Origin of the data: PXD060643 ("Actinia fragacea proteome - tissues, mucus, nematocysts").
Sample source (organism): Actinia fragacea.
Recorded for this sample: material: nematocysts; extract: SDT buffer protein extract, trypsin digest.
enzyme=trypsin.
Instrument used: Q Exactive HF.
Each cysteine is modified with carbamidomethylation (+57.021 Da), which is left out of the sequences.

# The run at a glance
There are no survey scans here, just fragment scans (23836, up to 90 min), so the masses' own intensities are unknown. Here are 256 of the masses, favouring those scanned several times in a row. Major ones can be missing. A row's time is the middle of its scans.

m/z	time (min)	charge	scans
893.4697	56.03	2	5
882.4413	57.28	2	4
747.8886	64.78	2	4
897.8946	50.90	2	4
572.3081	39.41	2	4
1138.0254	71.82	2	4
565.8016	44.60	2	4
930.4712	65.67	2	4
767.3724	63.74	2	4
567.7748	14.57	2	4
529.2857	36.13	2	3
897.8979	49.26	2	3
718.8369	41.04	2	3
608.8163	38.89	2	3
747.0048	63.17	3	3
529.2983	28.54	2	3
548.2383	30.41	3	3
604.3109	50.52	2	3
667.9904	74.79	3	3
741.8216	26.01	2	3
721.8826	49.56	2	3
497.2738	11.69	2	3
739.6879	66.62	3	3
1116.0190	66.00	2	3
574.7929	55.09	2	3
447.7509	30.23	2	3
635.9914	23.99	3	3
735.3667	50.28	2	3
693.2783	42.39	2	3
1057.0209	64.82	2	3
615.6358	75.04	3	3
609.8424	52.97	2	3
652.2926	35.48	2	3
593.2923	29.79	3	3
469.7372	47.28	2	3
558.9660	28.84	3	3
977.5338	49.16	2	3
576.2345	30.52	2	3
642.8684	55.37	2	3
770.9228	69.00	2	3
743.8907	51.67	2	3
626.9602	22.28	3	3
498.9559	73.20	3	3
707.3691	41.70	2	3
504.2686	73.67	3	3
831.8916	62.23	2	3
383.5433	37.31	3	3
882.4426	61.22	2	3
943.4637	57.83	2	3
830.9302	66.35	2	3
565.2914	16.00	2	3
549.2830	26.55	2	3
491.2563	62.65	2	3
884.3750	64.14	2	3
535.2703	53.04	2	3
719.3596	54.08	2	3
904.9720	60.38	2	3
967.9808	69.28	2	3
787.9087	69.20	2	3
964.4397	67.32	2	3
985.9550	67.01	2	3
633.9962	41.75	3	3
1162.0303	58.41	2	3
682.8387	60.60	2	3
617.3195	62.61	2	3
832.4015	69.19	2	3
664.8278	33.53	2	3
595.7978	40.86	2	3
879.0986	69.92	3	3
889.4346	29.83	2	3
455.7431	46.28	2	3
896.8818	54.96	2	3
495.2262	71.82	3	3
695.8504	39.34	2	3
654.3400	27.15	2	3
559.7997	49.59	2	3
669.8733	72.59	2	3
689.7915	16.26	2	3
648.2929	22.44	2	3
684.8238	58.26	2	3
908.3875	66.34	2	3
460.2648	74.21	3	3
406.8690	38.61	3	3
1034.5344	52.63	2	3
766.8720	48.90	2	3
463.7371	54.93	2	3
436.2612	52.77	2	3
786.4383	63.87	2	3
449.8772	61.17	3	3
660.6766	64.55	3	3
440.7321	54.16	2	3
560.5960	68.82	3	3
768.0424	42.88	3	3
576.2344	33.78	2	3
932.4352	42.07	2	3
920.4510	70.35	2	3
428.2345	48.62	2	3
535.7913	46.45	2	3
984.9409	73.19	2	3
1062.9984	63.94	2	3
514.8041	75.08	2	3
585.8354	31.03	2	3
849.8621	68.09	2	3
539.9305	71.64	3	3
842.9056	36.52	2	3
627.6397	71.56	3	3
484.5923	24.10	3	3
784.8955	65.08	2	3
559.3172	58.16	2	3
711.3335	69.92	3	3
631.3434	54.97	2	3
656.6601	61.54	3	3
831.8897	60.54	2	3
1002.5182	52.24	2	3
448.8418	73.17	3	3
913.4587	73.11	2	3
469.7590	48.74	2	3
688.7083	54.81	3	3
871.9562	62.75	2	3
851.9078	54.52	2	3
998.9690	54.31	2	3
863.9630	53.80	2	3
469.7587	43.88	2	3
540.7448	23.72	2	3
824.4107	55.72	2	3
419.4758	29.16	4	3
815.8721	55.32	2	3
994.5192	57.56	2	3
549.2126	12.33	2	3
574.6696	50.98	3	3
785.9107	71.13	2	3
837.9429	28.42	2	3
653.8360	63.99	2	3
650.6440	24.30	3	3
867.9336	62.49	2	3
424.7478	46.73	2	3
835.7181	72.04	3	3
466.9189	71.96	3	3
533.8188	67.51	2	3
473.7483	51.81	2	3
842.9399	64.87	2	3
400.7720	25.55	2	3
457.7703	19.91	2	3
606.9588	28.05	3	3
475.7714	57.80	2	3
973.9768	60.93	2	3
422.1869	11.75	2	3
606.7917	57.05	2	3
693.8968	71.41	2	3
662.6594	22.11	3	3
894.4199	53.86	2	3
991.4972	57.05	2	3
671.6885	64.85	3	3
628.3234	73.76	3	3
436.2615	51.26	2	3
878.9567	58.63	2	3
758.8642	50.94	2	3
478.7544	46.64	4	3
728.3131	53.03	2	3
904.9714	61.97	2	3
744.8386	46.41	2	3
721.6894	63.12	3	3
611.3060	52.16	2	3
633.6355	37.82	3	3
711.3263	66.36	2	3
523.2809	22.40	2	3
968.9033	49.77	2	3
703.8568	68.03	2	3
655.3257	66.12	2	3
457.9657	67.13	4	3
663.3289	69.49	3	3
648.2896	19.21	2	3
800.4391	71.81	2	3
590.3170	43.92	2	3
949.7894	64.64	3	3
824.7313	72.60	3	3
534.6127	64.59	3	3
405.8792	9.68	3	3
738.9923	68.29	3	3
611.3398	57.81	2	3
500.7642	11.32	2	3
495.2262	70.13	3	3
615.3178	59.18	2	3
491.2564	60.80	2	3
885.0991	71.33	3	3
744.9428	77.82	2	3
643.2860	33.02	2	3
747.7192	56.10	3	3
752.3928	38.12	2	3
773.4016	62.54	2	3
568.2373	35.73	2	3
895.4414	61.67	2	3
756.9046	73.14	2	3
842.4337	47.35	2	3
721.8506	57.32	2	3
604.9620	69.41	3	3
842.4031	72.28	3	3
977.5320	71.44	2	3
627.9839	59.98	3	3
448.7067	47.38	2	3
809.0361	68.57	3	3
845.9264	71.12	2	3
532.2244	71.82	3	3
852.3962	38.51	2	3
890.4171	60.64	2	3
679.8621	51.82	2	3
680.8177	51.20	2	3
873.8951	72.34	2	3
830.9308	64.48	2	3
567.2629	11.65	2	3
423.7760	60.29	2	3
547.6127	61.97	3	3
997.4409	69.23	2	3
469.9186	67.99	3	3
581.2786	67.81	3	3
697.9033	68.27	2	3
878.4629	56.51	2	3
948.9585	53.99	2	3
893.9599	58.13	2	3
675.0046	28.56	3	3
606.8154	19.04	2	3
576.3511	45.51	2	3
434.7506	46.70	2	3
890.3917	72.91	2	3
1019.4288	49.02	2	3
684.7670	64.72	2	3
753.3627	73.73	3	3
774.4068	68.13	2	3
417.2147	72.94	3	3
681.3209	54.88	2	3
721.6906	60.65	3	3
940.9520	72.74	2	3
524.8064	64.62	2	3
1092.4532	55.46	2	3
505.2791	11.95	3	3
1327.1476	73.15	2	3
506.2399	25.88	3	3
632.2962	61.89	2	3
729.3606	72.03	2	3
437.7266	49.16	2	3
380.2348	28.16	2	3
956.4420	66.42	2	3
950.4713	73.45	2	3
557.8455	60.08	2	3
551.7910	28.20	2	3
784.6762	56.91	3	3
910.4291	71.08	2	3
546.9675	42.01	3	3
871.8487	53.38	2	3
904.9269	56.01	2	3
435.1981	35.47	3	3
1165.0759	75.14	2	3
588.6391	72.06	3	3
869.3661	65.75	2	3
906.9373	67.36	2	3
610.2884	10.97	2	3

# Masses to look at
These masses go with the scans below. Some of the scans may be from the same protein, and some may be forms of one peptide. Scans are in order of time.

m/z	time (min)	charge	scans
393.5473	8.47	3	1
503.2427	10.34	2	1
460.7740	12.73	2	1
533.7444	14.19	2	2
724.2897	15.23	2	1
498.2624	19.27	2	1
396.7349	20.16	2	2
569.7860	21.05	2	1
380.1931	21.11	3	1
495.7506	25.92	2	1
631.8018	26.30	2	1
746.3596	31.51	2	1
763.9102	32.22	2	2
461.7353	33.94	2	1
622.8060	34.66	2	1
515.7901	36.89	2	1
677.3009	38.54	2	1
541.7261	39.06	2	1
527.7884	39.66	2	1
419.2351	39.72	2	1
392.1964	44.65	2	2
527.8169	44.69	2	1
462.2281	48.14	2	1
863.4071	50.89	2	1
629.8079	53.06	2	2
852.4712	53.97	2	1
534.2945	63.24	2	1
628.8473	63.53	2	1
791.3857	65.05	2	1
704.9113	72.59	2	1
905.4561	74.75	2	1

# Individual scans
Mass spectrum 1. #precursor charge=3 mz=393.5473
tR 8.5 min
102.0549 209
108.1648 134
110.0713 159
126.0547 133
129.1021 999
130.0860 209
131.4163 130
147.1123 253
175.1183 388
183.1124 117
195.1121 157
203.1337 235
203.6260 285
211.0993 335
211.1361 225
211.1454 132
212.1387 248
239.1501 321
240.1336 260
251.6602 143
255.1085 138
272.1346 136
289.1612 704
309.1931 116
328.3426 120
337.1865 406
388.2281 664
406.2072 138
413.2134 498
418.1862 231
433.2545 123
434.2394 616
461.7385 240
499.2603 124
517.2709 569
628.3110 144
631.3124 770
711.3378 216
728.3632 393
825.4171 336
Fragment annotation: 175.1183 -> y_1, 289.1612 -> y_2, 388.2281 -> y_3, 517.2709 -> y_4, 631.3124 -> y_5, 728.3632 -> y_6, 825.4171 -> y_7, 413.2134 -> y_7^2+, 461.7385 -> y_8^2+, 272.1346 -> y_2-NH3, 499.2603 -> y_4-H2O, 711.3378 -> y_6-NH3, 239.1501 -> b_2-H2O, 240.1336 -> b_2-NH3, 337.1865 -> b_3-NH3, 433.2545 -> b_4-H2O, 434.2394 -> b_4-NH3, 195.1121 -> internal PP, 406.2072 -> internal PPPN, 102.0549 -> imm. E
Peptide: QKPPPNEVNR [confident, 99%]
Protein: Formin-like protein 5 isoform X1 (LOC116293470, A0A6P8HNY8, Actinia tenebrosa)

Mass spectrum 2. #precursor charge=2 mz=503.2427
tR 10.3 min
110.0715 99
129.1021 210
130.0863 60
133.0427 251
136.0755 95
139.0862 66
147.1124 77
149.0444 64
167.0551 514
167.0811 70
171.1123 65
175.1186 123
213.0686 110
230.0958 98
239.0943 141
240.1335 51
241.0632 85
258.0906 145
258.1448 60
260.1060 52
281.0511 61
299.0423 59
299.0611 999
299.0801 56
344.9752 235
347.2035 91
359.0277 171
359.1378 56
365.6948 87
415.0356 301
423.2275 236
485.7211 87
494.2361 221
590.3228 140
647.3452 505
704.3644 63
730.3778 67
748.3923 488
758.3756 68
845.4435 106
Fragment annotation: 175.1186 -> y_1, 347.2035 -> y_3, 590.3228 -> y_6, 647.3452 -> y_7, 748.3923 -> y_8, 845.4435 -> y_9, 423.2275 -> y_9^2+, 258.0906 -> b_2, 359.1378 -> b_3, 730.3778 -> y_8-H2O, 365.6948 -> y_8-H2O^2+, 133.0427 -> a_1, 230.0958 -> a_2, 494.2361 -> precursor-H2O^2+, 240.1335 -> internal GVT-H2O, 258.1448 -> internal GVT
Peptide: CPTGSGVTAR [confident, 99%]
Protein: trans-L-3-hydroxyproline dehydratase (LOC116300698, A0A6P8IFF2, Actinia tenebrosa)

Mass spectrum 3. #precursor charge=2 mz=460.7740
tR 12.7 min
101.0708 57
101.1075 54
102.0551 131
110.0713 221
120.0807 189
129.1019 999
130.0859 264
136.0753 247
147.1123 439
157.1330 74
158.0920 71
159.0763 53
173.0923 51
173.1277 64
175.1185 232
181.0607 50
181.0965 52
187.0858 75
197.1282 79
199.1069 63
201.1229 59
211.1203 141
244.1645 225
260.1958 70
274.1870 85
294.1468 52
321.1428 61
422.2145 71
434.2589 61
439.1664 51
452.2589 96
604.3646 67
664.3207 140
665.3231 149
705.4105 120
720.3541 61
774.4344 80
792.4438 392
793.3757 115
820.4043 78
Fragment annotation: 147.1123 -> y_1, 260.1958 -> y_2, 434.2589 -> y_4, 604.3646 -> y_6, 705.4105 -> y_7, 792.4438 -> y_8, 774.4344 -> b_8, 129.1019 -> y_1-H2O, 130.0859 -> y_1-NH3, 199.1069 -> b_2-NH3, 101.1075 -> a_1, 452.2589 -> precursor-NH3^2+
Peptide: KSTGLSSLK [confident, 99%]
Protein: Coronin (LOC116293970, A0A6P8HXL0, Actinia tenebrosa)

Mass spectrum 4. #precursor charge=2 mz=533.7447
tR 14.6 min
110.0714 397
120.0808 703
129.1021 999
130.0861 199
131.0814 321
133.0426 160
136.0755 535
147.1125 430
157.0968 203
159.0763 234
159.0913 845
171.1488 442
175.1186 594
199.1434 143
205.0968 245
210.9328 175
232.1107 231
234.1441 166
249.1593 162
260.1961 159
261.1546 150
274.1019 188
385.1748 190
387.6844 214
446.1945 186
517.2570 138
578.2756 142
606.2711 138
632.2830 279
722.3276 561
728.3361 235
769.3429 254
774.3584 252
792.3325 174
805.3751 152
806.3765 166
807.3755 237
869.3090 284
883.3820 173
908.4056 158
Fragment annotation: 147.1125 -> y_1, 578.2756 -> y_6, 722.3276 -> y_8, 908.4056 -> y_9, 159.0763 -> b_2, 129.1021 -> y_1-H2O, 130.0861 -> y_1-NH3, 446.1945 -> y_9-NH3^2+, 131.0814 -> a_2, 274.1019 -> internal ESG, 159.0913 -> imm. W
Peptide: SAWGSSESGAK [fairly confident, 90%]
Protein: Uncharacterized protein LOC116292763 (LOC116292763, A0A6P8HTG2, Actinia tenebrosa)

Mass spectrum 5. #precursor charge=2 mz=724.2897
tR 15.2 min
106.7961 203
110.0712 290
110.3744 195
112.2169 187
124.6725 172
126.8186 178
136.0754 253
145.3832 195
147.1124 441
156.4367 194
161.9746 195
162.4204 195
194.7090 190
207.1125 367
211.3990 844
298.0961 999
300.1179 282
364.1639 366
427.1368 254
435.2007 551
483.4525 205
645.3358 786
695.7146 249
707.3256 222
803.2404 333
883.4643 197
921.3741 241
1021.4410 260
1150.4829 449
Fragment annotation: 147.1124 -> y_1, 364.1639 -> y_3, 435.2007 -> y_4, 645.3358 -> y_6, 1021.4410 -> y_9, 1150.4829 -> y_10, 298.0961 -> b_2, 427.1368 -> b_3, 803.2404 -> b_6, 110.0712 -> imm. H
Peptide: CHETCDPIAGCK [confident, 99%]
Protein: Uncharacterized protein LOC116292763 (LOC116292763, A0A6P8HTG2, Actinia tenebrosa)

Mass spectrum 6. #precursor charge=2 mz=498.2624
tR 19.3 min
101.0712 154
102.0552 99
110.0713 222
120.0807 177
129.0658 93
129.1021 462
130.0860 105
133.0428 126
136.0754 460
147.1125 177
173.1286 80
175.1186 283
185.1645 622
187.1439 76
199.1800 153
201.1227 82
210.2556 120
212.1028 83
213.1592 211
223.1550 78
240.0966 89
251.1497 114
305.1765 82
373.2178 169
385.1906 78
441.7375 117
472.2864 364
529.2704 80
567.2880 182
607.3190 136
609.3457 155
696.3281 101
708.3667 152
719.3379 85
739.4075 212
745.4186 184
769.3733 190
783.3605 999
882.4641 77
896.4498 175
Fragment annotation: 175.1186 -> y_1, 567.2880 -> y_4, 696.3281 -> y_5, 783.3605 -> y_6, 896.4498 -> y_7, 213.1592 -> b_2, 185.1645 -> a_2, 101.0712 -> imm. Q, 102.0552 -> imm. E, 136.0754 -> imm. Y
Peptide: VLSEQTYR [confident, 99%]
Protein: Protein VAC14 homolog (LOC116303981, A0A6P8ITH0, Actinia tenebrosa)
Another precursor seems to contribute: GTQTSFPTR, charge 2, m/z 497.75; its peaks: 373.2178 -> y_3, 607.3190 -> y_5, 708.3667 -> y_6, 719.3379 -> b_7

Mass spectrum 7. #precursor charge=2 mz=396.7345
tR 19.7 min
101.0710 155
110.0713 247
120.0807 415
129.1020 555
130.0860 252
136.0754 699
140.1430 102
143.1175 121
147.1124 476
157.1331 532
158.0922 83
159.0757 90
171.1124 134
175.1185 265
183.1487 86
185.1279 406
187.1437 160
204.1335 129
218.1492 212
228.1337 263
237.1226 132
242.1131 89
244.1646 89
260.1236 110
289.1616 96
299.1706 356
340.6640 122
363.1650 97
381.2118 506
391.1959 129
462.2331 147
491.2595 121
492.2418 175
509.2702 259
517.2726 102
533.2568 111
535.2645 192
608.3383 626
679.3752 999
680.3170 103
Fragment annotation: 147.1124 -> y_1, 218.1492 -> y_2, 381.2118 -> y_3, 509.2702 -> y_4, 608.3383 -> y_5, 679.3752 -> y_6, 185.1279 -> b_2, 129.1020 -> y_1-H2O, 130.0860 -> y_1-NH3, 491.2595 -> y_4-H2O, 492.2418 -> y_4-NH3, 157.1331 -> a_2, 143.1175 -> internal AV-CO, 171.1124 -> internal AV, 228.1337 -> internal VQ, 299.1706 -> internal AVQ, 363.1650 -> internal QYA, 391.1959 -> internal VQY, 462.2331 -> internal AVQY, 101.0710 -> imm. Q, 136.0754 -> imm. Y
Peptide: IAVQYAK [fairly confident, 95%]
Protein: trans-L-3-hydroxyproline dehydratase (LOC116300698, A0A6P8IFF2, Actinia tenebrosa)

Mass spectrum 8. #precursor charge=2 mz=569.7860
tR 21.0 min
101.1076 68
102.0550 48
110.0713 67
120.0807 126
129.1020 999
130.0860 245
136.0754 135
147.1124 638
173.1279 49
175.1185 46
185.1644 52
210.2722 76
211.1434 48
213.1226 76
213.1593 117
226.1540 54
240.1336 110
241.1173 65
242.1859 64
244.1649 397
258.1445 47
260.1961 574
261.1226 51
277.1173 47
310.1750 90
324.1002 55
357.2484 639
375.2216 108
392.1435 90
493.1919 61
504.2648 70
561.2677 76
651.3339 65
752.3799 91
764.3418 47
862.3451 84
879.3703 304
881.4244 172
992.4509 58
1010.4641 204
Fragment annotation: 147.1124 -> y_1, 260.1961 -> y_2, 375.2216 -> y_3, 504.2648 -> y_4, 651.3339 -> y_5, 752.3799 -> y_6, 881.4244 -> y_7, 1010.4641 -> y_8, 258.1445 -> b_2, 764.3418 -> b_6, 879.3703 -> b_7, 992.4509 -> b_8, 129.1020 -> y_1-H2O, 130.0860 -> y_1-NH3, 242.1859 -> y_2-H2O, 240.1336 -> b_2-H2O, 241.1173 -> b_2-NH3, 862.3451 -> b_7-NH3, 101.1076 -> a_1, 561.2677 -> precursor-NH3^2+, 277.1173 -> internal FE, 392.1435 -> internal FED, 493.1919 -> internal TFED, 102.0550 -> imm. E, 120.0807 -> imm. F
Peptide: KEETFEDIK [confident, 99%]
Protein: Coronin (LOC116293970, A0A6P8HXL0, Actinia tenebrosa)

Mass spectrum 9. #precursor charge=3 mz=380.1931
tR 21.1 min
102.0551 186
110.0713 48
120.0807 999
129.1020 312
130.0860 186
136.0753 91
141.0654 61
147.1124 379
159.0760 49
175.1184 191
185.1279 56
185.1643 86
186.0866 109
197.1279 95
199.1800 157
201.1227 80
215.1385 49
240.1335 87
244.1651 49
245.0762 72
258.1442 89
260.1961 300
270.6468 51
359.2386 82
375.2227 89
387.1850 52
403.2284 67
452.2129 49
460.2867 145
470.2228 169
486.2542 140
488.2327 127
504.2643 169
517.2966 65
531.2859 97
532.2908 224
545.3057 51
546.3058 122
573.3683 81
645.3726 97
The same neutral mass as scan 8, in a different charge state and at about the same time. The peaks in common include scan 8's b_2, y_1, y_2, y_3 and y_4.
Fragment annotation: 147.1124 -> y_1, 260.1961 -> y_2, 375.2227 -> y_3, 504.2643 -> y_4, 258.1442 -> b_2, 387.1850 -> b_3, 488.2327 -> b_4, 129.1020 -> y_1-H2O, 130.0860 -> y_1-NH3, 486.2542 -> y_4-H2O, 240.1335 -> b_2-H2O, 470.2228 -> b_4-H2O, 245.0762 -> internal ED, 102.0551 -> imm. E, 120.0807 -> imm. F
Peptide: KEETFEDIK [confident, 99%]
Protein: Coronin (LOC116293970, A0A6P8HXL0, Actinia tenebrosa)

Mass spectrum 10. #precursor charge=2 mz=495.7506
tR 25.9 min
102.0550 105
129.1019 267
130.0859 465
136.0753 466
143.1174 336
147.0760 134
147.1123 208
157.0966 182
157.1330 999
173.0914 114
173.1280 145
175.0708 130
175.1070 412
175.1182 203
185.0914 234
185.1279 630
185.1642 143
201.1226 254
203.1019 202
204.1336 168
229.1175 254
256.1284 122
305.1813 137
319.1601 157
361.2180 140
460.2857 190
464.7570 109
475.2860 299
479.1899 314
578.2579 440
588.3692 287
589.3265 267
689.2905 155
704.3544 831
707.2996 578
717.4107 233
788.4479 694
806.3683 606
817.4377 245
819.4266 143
Fragment annotation: 147.1123 -> y_1, 204.1336 -> y_2, 319.1601 -> y_3, 479.1899 -> y_4, 578.2579 -> y_5, 707.2996 -> y_6, 806.3683 -> y_7, 185.1279 -> b_2, 129.1019 -> y_1-H2O, 130.0859 -> y_1-NH3, 689.2905 -> y_6-H2O, 157.1330 -> a_2, 102.0550 -> imm. E
Peptide: ALVEVCDGK [confident, 99%]
Protein: trans-L-3-hydroxyproline dehydratase (LOC116300698, A0A6P8IFF2, Actinia tenebrosa)
Another precursor seems to contribute: TTAEIGLGTK, charge 2, m/z 495.78; its peaks: 203.1019 -> b_2, 305.1813 -> y_3, 475.2860 -> y_5, 588.3692 -> y_6, 717.4107 -> y_7, 788.4479 -> y_8

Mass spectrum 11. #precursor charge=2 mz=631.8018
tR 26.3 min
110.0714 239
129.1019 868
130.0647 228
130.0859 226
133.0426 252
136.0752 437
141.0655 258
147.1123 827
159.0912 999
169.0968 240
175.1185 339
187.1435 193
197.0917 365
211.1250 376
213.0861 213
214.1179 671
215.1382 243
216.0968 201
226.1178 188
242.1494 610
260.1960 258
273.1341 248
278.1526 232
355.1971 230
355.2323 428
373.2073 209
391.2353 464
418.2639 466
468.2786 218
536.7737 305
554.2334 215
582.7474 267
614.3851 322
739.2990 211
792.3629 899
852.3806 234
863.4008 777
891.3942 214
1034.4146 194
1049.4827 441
Fragment annotation: 147.1123 -> y_1, 278.1526 -> y_2, 792.3629 -> y_7, 863.4008 -> y_8, 1049.4827 -> y_9, 214.1179 -> b_2, 129.1019 -> y_1-H2O, 130.0859 -> y_1-NH3, 197.0917 -> b_2-NH3, 159.0912 -> imm. W
Peptide: VNWATNNQGMK [confident, 99%]
Protein: Nucleolysin TIAR-like isoform X1 (LOC116293763, A0A6P8HL16, Actinia tenebrosa)

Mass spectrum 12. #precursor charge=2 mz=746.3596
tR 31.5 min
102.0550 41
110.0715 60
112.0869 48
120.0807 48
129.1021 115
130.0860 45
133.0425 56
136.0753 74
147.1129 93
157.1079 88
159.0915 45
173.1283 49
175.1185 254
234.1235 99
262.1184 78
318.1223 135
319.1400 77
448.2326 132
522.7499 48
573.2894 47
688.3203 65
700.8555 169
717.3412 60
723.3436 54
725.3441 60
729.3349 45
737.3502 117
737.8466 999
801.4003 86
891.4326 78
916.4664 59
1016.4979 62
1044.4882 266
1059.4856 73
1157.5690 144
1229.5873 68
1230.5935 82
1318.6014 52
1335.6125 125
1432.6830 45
Fragment annotation: 175.1185 -> y_1, 448.2326 -> y_3, 891.4326 -> y_7, 1335.6125 -> y_11, 688.3203 -> b_6, 801.4003 -> b_7, 1044.4882 -> b_9, 522.7499 -> b_9^2+, 1157.5690 -> b_10, 157.1079 -> y_1-H2O, 318.1223 -> y_2-NH3, 1016.4979 -> a_9, 737.3502 -> precursor-H2O^2+, 737.8466 -> precursor-NH3^2+, 102.0550 -> imm. E, 112.0869 -> imm. R-NH3, 133.0425 -> imm. C(cam)
Peptide: RGCNISINEICR [confident, 99%]
Protein: Coronin (LOC116293970, A0A6P8HXL0, Actinia tenebrosa)

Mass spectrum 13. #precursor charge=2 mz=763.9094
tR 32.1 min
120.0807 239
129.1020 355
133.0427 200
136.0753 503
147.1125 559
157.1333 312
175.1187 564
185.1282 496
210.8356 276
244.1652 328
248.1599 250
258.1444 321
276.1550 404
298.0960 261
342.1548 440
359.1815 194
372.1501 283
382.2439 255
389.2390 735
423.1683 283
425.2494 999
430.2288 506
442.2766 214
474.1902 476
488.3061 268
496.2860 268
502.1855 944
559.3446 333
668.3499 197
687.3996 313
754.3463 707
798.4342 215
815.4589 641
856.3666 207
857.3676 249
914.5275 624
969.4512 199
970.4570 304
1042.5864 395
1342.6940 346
Fragment annotation: no assignments
Peptide: unidentified

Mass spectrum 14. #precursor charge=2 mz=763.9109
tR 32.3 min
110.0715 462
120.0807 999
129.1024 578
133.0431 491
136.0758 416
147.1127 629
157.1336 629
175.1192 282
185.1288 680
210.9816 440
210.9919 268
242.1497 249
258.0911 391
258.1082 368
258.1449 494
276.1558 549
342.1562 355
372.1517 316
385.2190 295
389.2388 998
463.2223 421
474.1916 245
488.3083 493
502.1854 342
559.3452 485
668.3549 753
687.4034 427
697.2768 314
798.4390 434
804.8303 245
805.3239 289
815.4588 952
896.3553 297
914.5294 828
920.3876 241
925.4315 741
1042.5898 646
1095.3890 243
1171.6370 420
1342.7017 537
Fragment annotation: no assignments
Peptide: unidentified

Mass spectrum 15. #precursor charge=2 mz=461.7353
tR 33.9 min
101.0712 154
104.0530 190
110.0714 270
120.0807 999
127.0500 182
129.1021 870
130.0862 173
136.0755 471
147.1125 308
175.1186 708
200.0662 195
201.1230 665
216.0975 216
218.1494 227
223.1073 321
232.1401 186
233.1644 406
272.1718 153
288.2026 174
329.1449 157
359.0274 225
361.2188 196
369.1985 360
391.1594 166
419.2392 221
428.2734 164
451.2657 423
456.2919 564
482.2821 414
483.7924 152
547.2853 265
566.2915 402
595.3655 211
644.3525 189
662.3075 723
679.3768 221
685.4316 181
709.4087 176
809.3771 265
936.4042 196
Fragment annotation: 175.1186 -> y_1, 288.2026 -> y_2, 451.2657 -> y_3, 566.2915 -> y_4, 679.3768 -> y_5, 216.0975 -> a_2, 136.0755 -> imm. Y
Peptide: ENLDYLR [fairly confident, 90%]
Protein: trans-L-3-hydroxyproline dehydratase (LOC116300698, A0A6P8IFF2, Actinia tenebrosa)

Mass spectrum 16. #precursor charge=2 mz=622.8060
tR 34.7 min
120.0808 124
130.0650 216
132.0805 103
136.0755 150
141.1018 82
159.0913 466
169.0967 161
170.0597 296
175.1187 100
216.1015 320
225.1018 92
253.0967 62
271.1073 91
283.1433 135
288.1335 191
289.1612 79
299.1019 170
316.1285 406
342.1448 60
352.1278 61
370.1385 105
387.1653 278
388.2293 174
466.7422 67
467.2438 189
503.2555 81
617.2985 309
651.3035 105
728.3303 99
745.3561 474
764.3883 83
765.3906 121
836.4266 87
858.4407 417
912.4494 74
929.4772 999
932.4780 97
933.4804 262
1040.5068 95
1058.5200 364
Fragment annotation: 175.1187 -> y_1, 289.1612 -> y_2, 388.2293 -> y_3, 503.2555 -> y_4, 617.2985 -> y_5, 745.3561 -> y_6, 858.4407 -> y_7, 929.4772 -> y_8, 1058.5200 -> y_9, 316.1285 -> b_2, 387.1653 -> b_3, 728.3303 -> y_6-NH3, 912.4494 -> y_8-NH3, 1040.5068 -> y_9-H2O, 288.1335 -> a_2, 159.0913 -> imm. W
Peptide: WEALQNDVNR [leaning, 75%]

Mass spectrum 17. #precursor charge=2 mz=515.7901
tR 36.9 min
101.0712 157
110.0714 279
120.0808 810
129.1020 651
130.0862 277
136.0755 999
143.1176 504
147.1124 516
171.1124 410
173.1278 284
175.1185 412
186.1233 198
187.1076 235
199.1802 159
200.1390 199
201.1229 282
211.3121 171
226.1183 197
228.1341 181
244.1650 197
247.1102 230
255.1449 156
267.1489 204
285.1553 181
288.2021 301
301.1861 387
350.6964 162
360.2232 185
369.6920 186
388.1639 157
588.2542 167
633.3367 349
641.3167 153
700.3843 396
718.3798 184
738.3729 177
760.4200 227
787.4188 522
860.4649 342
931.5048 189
Fragment annotation: 147.1124 -> y_1, 360.2232 -> y_3, 633.3367 -> y_5, 860.4649 -> y_7, 931.5048 -> y_8, 171.1124 -> b_2, 285.1553 -> b_3, 129.1020 -> y_1-H2O, 130.0862 -> y_1-NH3, 143.1176 -> a_2, 388.1639 -> internal NLC
Peptide: VANLCINVK [confident, 99%]
Protein: Alkylglycerone-phosphate synthase (LOC116294965, A0A6P8I0W7, Actinia tenebrosa)

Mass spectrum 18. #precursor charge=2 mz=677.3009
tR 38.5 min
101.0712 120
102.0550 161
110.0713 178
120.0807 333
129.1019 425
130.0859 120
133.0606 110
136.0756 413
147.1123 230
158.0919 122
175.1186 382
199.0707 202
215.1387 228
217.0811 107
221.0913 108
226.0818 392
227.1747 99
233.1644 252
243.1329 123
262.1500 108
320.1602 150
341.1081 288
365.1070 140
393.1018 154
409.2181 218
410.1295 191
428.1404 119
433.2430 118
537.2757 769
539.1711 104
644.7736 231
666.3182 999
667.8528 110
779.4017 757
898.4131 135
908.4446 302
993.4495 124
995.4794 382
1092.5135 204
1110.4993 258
Fragment annotation: 175.1186 -> y_1, 262.1500 -> y_2, 409.2181 -> y_3, 537.2757 -> y_5, 666.3182 -> y_6, 779.4017 -> y_7, 908.4446 -> y_8, 995.4794 -> y_9, 1110.4993 -> y_10, 158.0919 -> y_1-NH3, 226.0818 -> b_2-H2O, 341.1081 -> b_3-H2O, 428.1404 -> b_4-H2O, 102.0550 -> a_1, 199.0707 -> internal SE-H2O, 215.1387 -> internal EI-CO, 217.0811 -> internal SE, 243.1329 -> internal EI, 120.0807 -> imm. F
Peptide: ENDSEIEGAFSR [confident, 99%]
Protein: Caspase-8 (LOC116297533, A0A6P8HZ29, Actinia tenebrosa)

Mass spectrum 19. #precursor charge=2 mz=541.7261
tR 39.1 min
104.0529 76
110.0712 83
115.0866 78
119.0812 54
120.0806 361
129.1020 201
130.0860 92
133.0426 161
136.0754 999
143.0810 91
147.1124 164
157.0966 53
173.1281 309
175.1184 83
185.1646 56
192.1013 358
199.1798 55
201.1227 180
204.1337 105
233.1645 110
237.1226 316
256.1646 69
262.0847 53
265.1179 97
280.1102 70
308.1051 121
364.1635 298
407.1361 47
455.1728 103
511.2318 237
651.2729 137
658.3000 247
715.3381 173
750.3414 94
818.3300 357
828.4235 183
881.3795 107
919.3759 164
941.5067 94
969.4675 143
Fragment annotation: 147.1124 -> y_1, 204.1337 -> y_2, 364.1635 -> y_3, 511.2318 -> y_4, 658.3000 -> y_5, 818.3300 -> y_6, 919.3759 -> y_7, 265.1179 -> b_2, 129.1020 -> y_1-H2O, 130.0860 -> y_1-NH3, 407.1361 -> b_3-H2O, 237.1226 -> a_2, 262.0847 -> internal TC, 280.1102 -> internal CF-CO, 308.1051 -> internal CF, 455.1728 -> internal CFF, 120.0806 -> imm. F, 133.0426 -> imm. C(cam), 136.0754 -> imm. Y
Peptide: YTCFFCGK [confident, 99%]
Protein: 60S ribosomal protein L37a-like (LOC116303315, A0A6P8IR03, Actinia tenebrosa)

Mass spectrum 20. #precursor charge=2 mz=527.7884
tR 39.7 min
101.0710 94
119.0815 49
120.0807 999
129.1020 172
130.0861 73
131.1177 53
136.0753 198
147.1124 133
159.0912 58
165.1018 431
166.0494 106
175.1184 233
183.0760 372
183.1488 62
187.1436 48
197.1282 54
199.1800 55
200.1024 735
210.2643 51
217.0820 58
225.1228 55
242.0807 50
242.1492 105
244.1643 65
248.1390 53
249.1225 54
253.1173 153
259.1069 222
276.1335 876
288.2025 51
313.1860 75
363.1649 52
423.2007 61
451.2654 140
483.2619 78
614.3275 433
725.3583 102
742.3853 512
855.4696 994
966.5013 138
Fragment annotation: 175.1184 -> y_1, 288.2025 -> y_2, 451.2654 -> y_3, 614.3275 -> y_4, 742.3853 -> y_5, 855.4696 -> y_6, 200.1024 -> b_2, 313.1860 -> b_3, 725.3583 -> y_5-NH3, 966.5013 -> y_7-NH3, 183.0760 -> b_2-NH3, 242.1492 -> internal QL, 101.0710 -> imm. Q, 136.0753 -> imm. Y
Peptide: AQLQYYIR [confident, 99%]
Protein: Peptidase M20 domain-containing protein 2 (LOC116301245, A0A6P8IHE1, Actinia tenebrosa)

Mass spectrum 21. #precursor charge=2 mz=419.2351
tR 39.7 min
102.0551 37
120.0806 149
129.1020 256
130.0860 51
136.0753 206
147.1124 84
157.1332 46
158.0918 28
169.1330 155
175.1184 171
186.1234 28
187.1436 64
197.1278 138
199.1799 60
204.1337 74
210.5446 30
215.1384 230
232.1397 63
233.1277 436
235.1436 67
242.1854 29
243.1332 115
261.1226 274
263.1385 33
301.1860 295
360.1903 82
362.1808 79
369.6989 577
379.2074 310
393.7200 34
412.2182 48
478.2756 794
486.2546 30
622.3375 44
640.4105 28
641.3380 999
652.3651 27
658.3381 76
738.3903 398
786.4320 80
Fragment annotation: 175.1184 -> y_1, 232.1397 -> y_2, 379.2074 -> y_3, 478.2756 -> y_4, 641.3380 -> y_5, 738.3903 -> y_6, 369.6989 -> y_6^2+, 197.1278 -> b_2, 360.1903 -> b_3, 158.0918 -> y_1-NH3, 362.1808 -> y_3-NH3, 169.1330 -> a_2, 233.1277 -> internal PY-CO, 235.1436 -> internal YV-CO, 261.1226 -> internal PY, 263.1385 -> internal YV, 120.0806 -> imm. F, 136.0753 -> imm. Y
Peptide: VPYVFGR [confident, 99%]
Protein: Metalloendopeptidase (LOC116290533, A0A6P8HLG2, Actinia tenebrosa)

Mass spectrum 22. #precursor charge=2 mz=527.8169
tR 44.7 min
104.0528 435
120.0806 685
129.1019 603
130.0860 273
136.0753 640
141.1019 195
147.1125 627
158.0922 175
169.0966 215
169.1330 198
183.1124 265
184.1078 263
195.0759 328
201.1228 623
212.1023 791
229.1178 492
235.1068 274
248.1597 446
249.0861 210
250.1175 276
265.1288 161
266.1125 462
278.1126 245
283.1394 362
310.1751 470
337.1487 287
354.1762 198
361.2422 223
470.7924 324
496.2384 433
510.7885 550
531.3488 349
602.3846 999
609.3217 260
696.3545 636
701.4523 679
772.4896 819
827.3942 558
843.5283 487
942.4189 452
Fragment annotation: 147.1125 -> y_1, 248.1597 -> y_2, 361.2422 -> y_3, 531.3488 -> y_5, 602.3846 -> y_6, 701.4523 -> y_7, 772.4896 -> y_8, 843.5283 -> y_9, 470.7924 -> y_10^2+, 212.1023 -> b_2, 283.1394 -> b_3, 354.1762 -> b_4, 129.1019 -> y_1-H2O, 130.0860 -> y_1-NH3, 195.0759 -> b_2-NH3, 265.1288 -> b_3-H2O, 266.1125 -> b_3-NH3, 337.1487 -> b_4-NH3, 184.1078 -> a_2, 141.1019 -> internal PA-CO, 169.0966 -> internal PA
Peptide: NPAAVAGLLTK [confident, 99%]
Protein: Uncharacterized protein LOC116292763 (LOC116292763, A0A6P8HTG2, Actinia tenebrosa)

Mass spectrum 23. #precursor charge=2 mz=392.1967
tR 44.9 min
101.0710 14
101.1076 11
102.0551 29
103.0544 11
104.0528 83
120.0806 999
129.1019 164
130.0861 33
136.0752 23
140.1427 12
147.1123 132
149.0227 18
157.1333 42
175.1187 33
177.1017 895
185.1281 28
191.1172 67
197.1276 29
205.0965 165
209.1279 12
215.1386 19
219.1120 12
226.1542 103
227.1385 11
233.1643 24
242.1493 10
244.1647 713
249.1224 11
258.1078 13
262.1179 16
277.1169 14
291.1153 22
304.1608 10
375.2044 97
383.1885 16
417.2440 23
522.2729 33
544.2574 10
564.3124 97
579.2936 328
Fragment annotation: 147.1123 -> y_1, 244.1647 -> y_2, 375.2044 -> y_3, 522.2729 -> y_4, 579.2936 -> y_5, 205.0965 -> b_2, 262.1179 -> b_3, 129.1019 -> y_1-H2O, 130.0861 -> y_1-NH3, 226.1542 -> y_2-H2O, 227.1385 -> y_2-NH3, 177.1017 -> a_2, 383.1885 -> precursor-H2O^2+, 101.1076 -> imm. K, 104.0528 -> imm. M, 120.0806 -> imm. F
Peptide: GFGFMPK [confident, 99%]
Protein: Coronin (LOC116293970, A0A6P8HXL0, Actinia tenebrosa)

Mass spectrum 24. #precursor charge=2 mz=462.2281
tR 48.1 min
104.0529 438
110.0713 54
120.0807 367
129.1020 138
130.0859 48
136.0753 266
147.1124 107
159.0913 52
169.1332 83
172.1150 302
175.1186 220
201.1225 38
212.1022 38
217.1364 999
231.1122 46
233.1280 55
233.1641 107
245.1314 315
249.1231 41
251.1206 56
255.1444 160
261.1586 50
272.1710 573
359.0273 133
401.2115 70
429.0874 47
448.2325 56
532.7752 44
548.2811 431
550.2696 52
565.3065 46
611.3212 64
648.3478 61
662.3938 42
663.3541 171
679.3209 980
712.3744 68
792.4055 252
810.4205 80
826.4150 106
Fragment annotation: 175.1186 -> y_1, 272.1710 -> y_2, 401.2115 -> y_3, 548.2811 -> y_4, 679.3209 -> y_5, 792.4055 -> y_6, 245.1314 -> b_2, 255.1444 -> y_2-NH3, 217.1364 -> a_2, 104.0529 -> imm. M, 120.0807 -> imm. F
Peptide: MLMFEPR [confident, 99%]
Protein: trans-L-3-hydroxyproline dehydratase (LOC116300698, A0A6P8IFF2, Actinia tenebrosa)

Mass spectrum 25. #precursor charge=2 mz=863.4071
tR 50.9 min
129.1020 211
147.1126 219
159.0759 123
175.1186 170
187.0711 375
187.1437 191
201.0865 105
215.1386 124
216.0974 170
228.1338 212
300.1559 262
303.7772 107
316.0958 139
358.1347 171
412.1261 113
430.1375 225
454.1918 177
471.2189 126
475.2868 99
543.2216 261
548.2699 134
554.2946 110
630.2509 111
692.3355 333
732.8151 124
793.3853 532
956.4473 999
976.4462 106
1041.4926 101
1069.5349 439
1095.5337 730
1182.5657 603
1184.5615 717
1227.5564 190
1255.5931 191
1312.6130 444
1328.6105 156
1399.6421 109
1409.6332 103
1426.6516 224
Fragment annotation: 147.1126 -> y_1, 475.2868 -> y_4, 692.3355 -> y_6, 793.3853 -> y_7, 956.4473 -> y_8, 1069.5349 -> y_9, 1184.5615 -> y_10, 1255.5931 -> y_11, 1312.6130 -> y_12, 1426.6516 -> y_13, 187.0711 -> b_2, 300.1559 -> b_3, 471.2189 -> b_5, 129.1020 -> y_1-H2O, 1409.6332 -> y_13-NH3, 454.1918 -> b_5-NH3, 159.0759 -> a_2, 187.1437 -> internal TL-CO, 215.1386 -> internal TL, 216.0974 -> internal NT, 228.1338 -> internal LN, 358.1347 -> internal NGAD
Peptide: DALNGADIYTGCNTLK [confident, 99%]
Protein: Heterogeneous nuclear ribonucleoprotein L-like (LOC116303810, A0A6P8IQT7, Actinia tenebrosa)

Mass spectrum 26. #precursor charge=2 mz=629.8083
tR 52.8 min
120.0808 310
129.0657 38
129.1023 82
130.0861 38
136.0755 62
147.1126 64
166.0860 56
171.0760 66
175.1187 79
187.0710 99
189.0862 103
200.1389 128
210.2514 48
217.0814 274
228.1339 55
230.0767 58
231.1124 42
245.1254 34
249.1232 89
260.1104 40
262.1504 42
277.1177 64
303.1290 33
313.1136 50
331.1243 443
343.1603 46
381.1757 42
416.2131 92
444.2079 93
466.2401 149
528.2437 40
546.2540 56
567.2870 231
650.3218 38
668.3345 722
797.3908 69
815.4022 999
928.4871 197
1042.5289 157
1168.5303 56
Fragment annotation: 175.1187 -> y_1, 262.1504 -> y_2, 466.2401 -> y_4, 567.2870 -> y_5, 668.3345 -> y_6, 815.4022 -> y_7, 928.4871 -> y_8, 1042.5289 -> y_9, 217.0814 -> b_2, 331.1243 -> b_3, 444.2079 -> b_4, 245.1254 -> y_2-NH3, 650.3218 -> y_6-H2O, 797.3908 -> y_7-H2O, 313.1136 -> b_3-H2O, 189.0862 -> a_2, 303.1290 -> a_3, 416.2131 -> a_4, 200.1389 -> internal NL-CO, 228.1339 -> internal NL, 230.0767 -> internal DN, 231.1124 -> internal FT-H2O, 249.1232 -> internal FT, 343.1603 -> internal DNL, 120.0808 -> imm. F
Peptide: TDNLFTTGFSR [confident, 99%]
Protein: Coronin (LOC116293970, A0A6P8HXL0, Actinia tenebrosa)

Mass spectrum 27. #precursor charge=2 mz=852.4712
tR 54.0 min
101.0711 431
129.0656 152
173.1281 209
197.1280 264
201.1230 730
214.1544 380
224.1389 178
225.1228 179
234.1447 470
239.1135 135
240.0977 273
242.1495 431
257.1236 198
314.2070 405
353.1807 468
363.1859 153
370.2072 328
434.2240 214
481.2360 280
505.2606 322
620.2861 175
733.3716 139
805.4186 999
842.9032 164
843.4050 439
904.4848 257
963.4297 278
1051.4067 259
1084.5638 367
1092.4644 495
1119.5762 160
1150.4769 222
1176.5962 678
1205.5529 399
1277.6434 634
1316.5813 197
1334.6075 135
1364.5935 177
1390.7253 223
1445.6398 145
Fragment annotation: 805.4186 -> y_6, 904.4848 -> y_7, 1119.5762 -> y_9, 1176.5962 -> y_10, 1277.6434 -> y_11, 1390.7253 -> y_12, 201.1230 -> b_2, 314.2070 -> b_3, 173.1281 -> a_2, 101.0711 -> imm. Q
Peptide: TVILTGSQVPIYEQR [confident, 99%]
Protein: asparaginase (LOC116296396, A0A6P8HV36, Actinia tenebrosa)
Another precursor seems to contribute: QLQQLEDDLDAAESK, charge 2, m/z 851.91; its peaks: 234.1447 -> y_2, 242.1495 -> b_2, 363.1859 -> y_3, 370.2072 -> b_3, 434.2240 -> y_4, 505.2606 -> y_5, 620.2861 -> y_6, 733.3716 -> y_7, 963.4297 -> y_9, 1092.4644 -> y_10, 1205.5529 -> y_11

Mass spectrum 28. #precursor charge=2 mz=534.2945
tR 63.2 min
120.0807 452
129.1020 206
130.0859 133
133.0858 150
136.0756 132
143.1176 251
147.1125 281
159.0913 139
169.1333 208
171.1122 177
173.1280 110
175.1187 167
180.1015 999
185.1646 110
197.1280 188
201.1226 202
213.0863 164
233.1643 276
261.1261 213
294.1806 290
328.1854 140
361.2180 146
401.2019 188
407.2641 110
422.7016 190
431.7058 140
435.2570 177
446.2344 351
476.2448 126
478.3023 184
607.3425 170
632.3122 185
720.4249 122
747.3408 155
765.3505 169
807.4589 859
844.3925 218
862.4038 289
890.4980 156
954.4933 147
Fragment annotation: 147.1125 -> y_1, 294.1806 -> y_2, 407.2641 -> y_3, 478.3023 -> y_4, 607.3425 -> y_5, 720.4249 -> y_6, 807.4589 -> y_7, 954.4933 -> y_8, 261.1261 -> b_2, 129.1020 -> y_1-H2O, 130.0859 -> y_1-NH3, 890.4980 -> y_8-CH4SO, 197.1280 -> b_2-CH4SO, 401.2019 -> internal SLEA, 120.0807 -> imm. F
Peptide: LM(ox)SLEALFK [confident, 99%]
Protein: Coronin (LOC116293970, A0A6P8HXL0, Actinia tenebrosa)

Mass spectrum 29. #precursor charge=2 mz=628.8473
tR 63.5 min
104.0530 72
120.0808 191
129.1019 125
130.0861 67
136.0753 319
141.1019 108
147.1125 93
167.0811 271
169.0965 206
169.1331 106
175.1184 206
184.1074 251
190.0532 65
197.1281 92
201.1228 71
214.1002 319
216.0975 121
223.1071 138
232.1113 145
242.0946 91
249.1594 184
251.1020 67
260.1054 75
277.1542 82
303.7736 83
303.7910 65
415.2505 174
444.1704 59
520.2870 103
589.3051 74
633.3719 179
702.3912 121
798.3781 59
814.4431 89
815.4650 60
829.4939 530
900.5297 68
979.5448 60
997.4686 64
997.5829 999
Fragment annotation: 175.1184 -> y_1, 520.2870 -> y_4, 633.3719 -> y_5, 829.4939 -> y_7, 415.2505 -> y_7^2+, 900.5297 -> y_8, 997.5829 -> y_9, 260.1054 -> b_2, 242.0946 -> b_2-H2O, 232.1113 -> a_2, 141.1019 -> internal PA-CO, 169.0965 -> internal PA, 169.1331 -> internal PV-CO, 197.1281 -> internal PV, 104.0530 -> imm. M
Peptide: QMPAPVLMLTR [confident, 99%]
Protein: Caspase-8 (LOC116297533, A0A6P8HZ29, Actinia tenebrosa)

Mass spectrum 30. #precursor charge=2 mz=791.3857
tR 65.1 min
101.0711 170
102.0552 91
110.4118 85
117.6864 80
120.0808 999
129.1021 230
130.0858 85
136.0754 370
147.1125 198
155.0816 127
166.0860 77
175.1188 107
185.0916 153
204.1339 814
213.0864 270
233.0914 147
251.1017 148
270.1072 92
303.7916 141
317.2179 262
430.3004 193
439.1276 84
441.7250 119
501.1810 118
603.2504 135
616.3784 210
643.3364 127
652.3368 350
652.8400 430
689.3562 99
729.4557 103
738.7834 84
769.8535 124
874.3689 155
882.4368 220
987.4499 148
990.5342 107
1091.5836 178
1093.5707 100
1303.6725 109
Fragment annotation: 147.1125 -> y_1, 204.1339 -> y_2, 317.2179 -> y_3, 430.3004 -> y_4, 616.3784 -> y_5, 729.4557 -> y_6, 990.5342 -> y_8, 1091.5836 -> y_9, 1303.6725 -> y_11, 652.3368 -> y_11^2+, 129.1021 -> y_1-H2O, 130.0858 -> y_1-NH3, 643.3364 -> y_11-H2O^2+, 251.1017 -> a_2, 185.0916 -> internal DP-CO, 213.0864 -> internal DP, 136.0754 -> imm. Y, 652.8400 -> y_11^2+ isotope
Peptide: YDPDTNM(ox)IWLIGK [confident, 99%]
Protein: Coronin (LOC116293970, A0A6P8HXL0, Actinia tenebrosa)

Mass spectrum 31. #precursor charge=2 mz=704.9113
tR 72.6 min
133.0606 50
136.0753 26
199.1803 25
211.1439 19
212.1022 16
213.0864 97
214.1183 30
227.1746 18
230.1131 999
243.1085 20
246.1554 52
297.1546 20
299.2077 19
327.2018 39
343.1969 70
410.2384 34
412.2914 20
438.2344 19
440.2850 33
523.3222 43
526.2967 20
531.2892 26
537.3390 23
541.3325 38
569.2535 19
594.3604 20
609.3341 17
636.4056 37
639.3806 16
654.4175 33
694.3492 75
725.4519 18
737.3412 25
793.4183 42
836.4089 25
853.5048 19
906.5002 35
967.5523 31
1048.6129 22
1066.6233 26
Fragment annotation: no assignments
Peptide: no confident match

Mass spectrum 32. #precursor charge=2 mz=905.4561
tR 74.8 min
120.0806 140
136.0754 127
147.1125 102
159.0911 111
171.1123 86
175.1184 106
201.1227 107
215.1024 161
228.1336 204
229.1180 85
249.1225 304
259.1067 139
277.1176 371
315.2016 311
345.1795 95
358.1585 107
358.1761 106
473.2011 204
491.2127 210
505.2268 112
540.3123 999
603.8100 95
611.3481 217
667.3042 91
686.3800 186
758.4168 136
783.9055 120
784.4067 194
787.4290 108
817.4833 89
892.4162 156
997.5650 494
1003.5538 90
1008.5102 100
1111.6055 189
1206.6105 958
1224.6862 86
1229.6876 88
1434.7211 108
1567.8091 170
Fragment annotation: 147.1125 -> y_1, 315.2016 -> y_3, 540.3123 -> y_6, 611.3481 -> y_7, 758.4168 -> y_8, 1008.5102 -> y_10, 1206.6105 -> y_12, 603.8100 -> y_12^2+, 1434.7211 -> y_14, 277.1176 -> b_2, 491.2127 -> b_4, 201.1227 -> y_2-NH3, 259.1067 -> b_2-H2O, 358.1761 -> b_3-H2O, 473.2011 -> b_4-H2O, 249.1225 -> a_2, 215.1024 -> internal VD, 229.1180 -> internal DL, 667.3042 -> internal PTSYFA, 120.0806 -> imm. F, 136.0754 -> imm. Y
Peptide: EFVDLPTSYFAPGAPAK [confident, 99%]
Protein: Uncharacterized protein LOC116292763 (LOC116292763, A0A6P8HTG2, Actinia tenebrosa)

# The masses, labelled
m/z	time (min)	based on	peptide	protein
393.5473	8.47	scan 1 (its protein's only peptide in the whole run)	QKPPPNEVNR	Formin-like protein 5 isoform X1 (A0A6P8HNY8) (rests on one peptide)
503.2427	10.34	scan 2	CPTGSGVTAR	trans-L-3-hydroxyproline dehydratase (A0A6P8IFF2)
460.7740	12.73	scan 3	KSTGLSSLK	Coronin (A0A6P8HXL0)
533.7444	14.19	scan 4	SAWGSSESGAK	Uncharacterized protein LOC116292763 (A0A6P8HTG2)
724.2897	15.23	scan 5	CHETCDPIAGCK	Uncharacterized protein LOC116292763 (A0A6P8HTG2)
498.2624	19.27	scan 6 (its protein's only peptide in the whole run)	VLSEQTYR	Protein VAC14 homolog (A0A6P8ITH0) (rests on one peptide)
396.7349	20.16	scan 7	IAVQYAK	trans-L-3-hydroxyproline dehydratase (A0A6P8IFF2)
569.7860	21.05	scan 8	KEETFEDIK	Coronin (A0A6P8HXL0)
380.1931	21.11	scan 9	KEETFEDIK	Coronin (A0A6P8HXL0)
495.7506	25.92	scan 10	ALVEVCDGK	trans-L-3-hydroxyproline dehydratase (A0A6P8IFF2)
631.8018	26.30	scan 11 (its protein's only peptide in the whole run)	VNWATNNQGMK	Nucleolysin TIAR-like isoform X1 (A0A6P8HL16) (rests on one peptide)
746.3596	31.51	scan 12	RGCNISINEICR	Coronin (A0A6P8HXL0)
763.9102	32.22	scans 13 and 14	unknown	-
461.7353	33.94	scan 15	ENLDYLR	trans-L-3-hydroxyproline dehydratase (A0A6P8IFF2)
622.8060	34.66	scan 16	WEALQNDVNR (uncertain)	-
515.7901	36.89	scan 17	VANLCINVK	Alkylglycerone-phosphate synthase (A0A6P8I0W7)
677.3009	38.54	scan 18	ENDSEIEGAFSR	Caspase-8 (A0A6P8HZ29)
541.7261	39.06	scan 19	YTCFFCGK	60S ribosomal protein L37a-like (A0A6P8IR03)
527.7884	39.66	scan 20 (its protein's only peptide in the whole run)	AQLQYYIR	Peptidase M20 domain-containing protein 2 (A0A6P8IHE1) (rests on one peptide)
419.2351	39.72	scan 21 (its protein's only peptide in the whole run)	VPYVFGR	Metalloendopeptidase (A0A6P8HLG2) (rests on one peptide)
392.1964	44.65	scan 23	GFGFMPK	Coronin (A0A6P8HXL0)
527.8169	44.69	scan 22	NPAAVAGLLTK	Uncharacterized protein LOC116292763 (A0A6P8HTG2)
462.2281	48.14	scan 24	MLMFEPR	trans-L-3-hydroxyproline dehydratase (A0A6P8IFF2)
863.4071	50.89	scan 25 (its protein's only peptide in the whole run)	DALNGADIYTGCNTLK	Heterogeneous nuclear ribonucleoprotein L-like (A0A6P8IQT7) (rests on one peptide)
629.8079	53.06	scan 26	TDNLFTTGFSR	Coronin (A0A6P8HXL0)
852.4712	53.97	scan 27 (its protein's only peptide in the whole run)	TVILTGSQVPIYEQR	asparaginase (A0A6P8HV36) (rests on one peptide)
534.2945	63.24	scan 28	LM(ox)SLEALFK	Coronin (A0A6P8HXL0)
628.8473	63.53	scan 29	QMPAPVLMLTR	Caspase-8 (A0A6P8HZ29)
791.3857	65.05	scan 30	YDPDTNM(ox)IWLIGK	Coronin (A0A6P8HXL0)
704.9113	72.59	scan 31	unknown	-
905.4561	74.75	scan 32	EFVDLPTSYFAPGAPAK	Uncharacterized protein LOC116292763 (A0A6P8HTG2)

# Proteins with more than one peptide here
- Scans 2, 7, 10, 15 and 24: 5 peptides of trans-L-3-hydroxyproline dehydratase (LOC116300698, A0A6P8IFF2, Actinia tenebrosa). These scans cover residues 46-52, 54-60, 136-144 and 265-281 of its 347 residues.
- Scans 3, 8, 9, 12, 23, 26, 28 and 30: 7 peptides of Coronin (LOC116293970, A0A6P8HXL0, Actinia tenebrosa). These scans cover residues 20-28, 228-238, 270-282, 313-331, 385-393 and 404-412 of its 484 residues.
- Scans 4, 5, 22 and 32: 4 peptides of Uncharacterized protein LOC116292763 (LOC116292763, A0A6P8HTG2, Actinia tenebrosa). These scans cover residues 146-156, 371-381, 414-430 and 979-990 of its 1043 residues.
- Scans 18 and 29: 2 peptides of Caspase-8 (LOC116297533, A0A6P8HZ29, Actinia tenebrosa). These scans cover residues 124-135 and 414-424 of its 432 residues.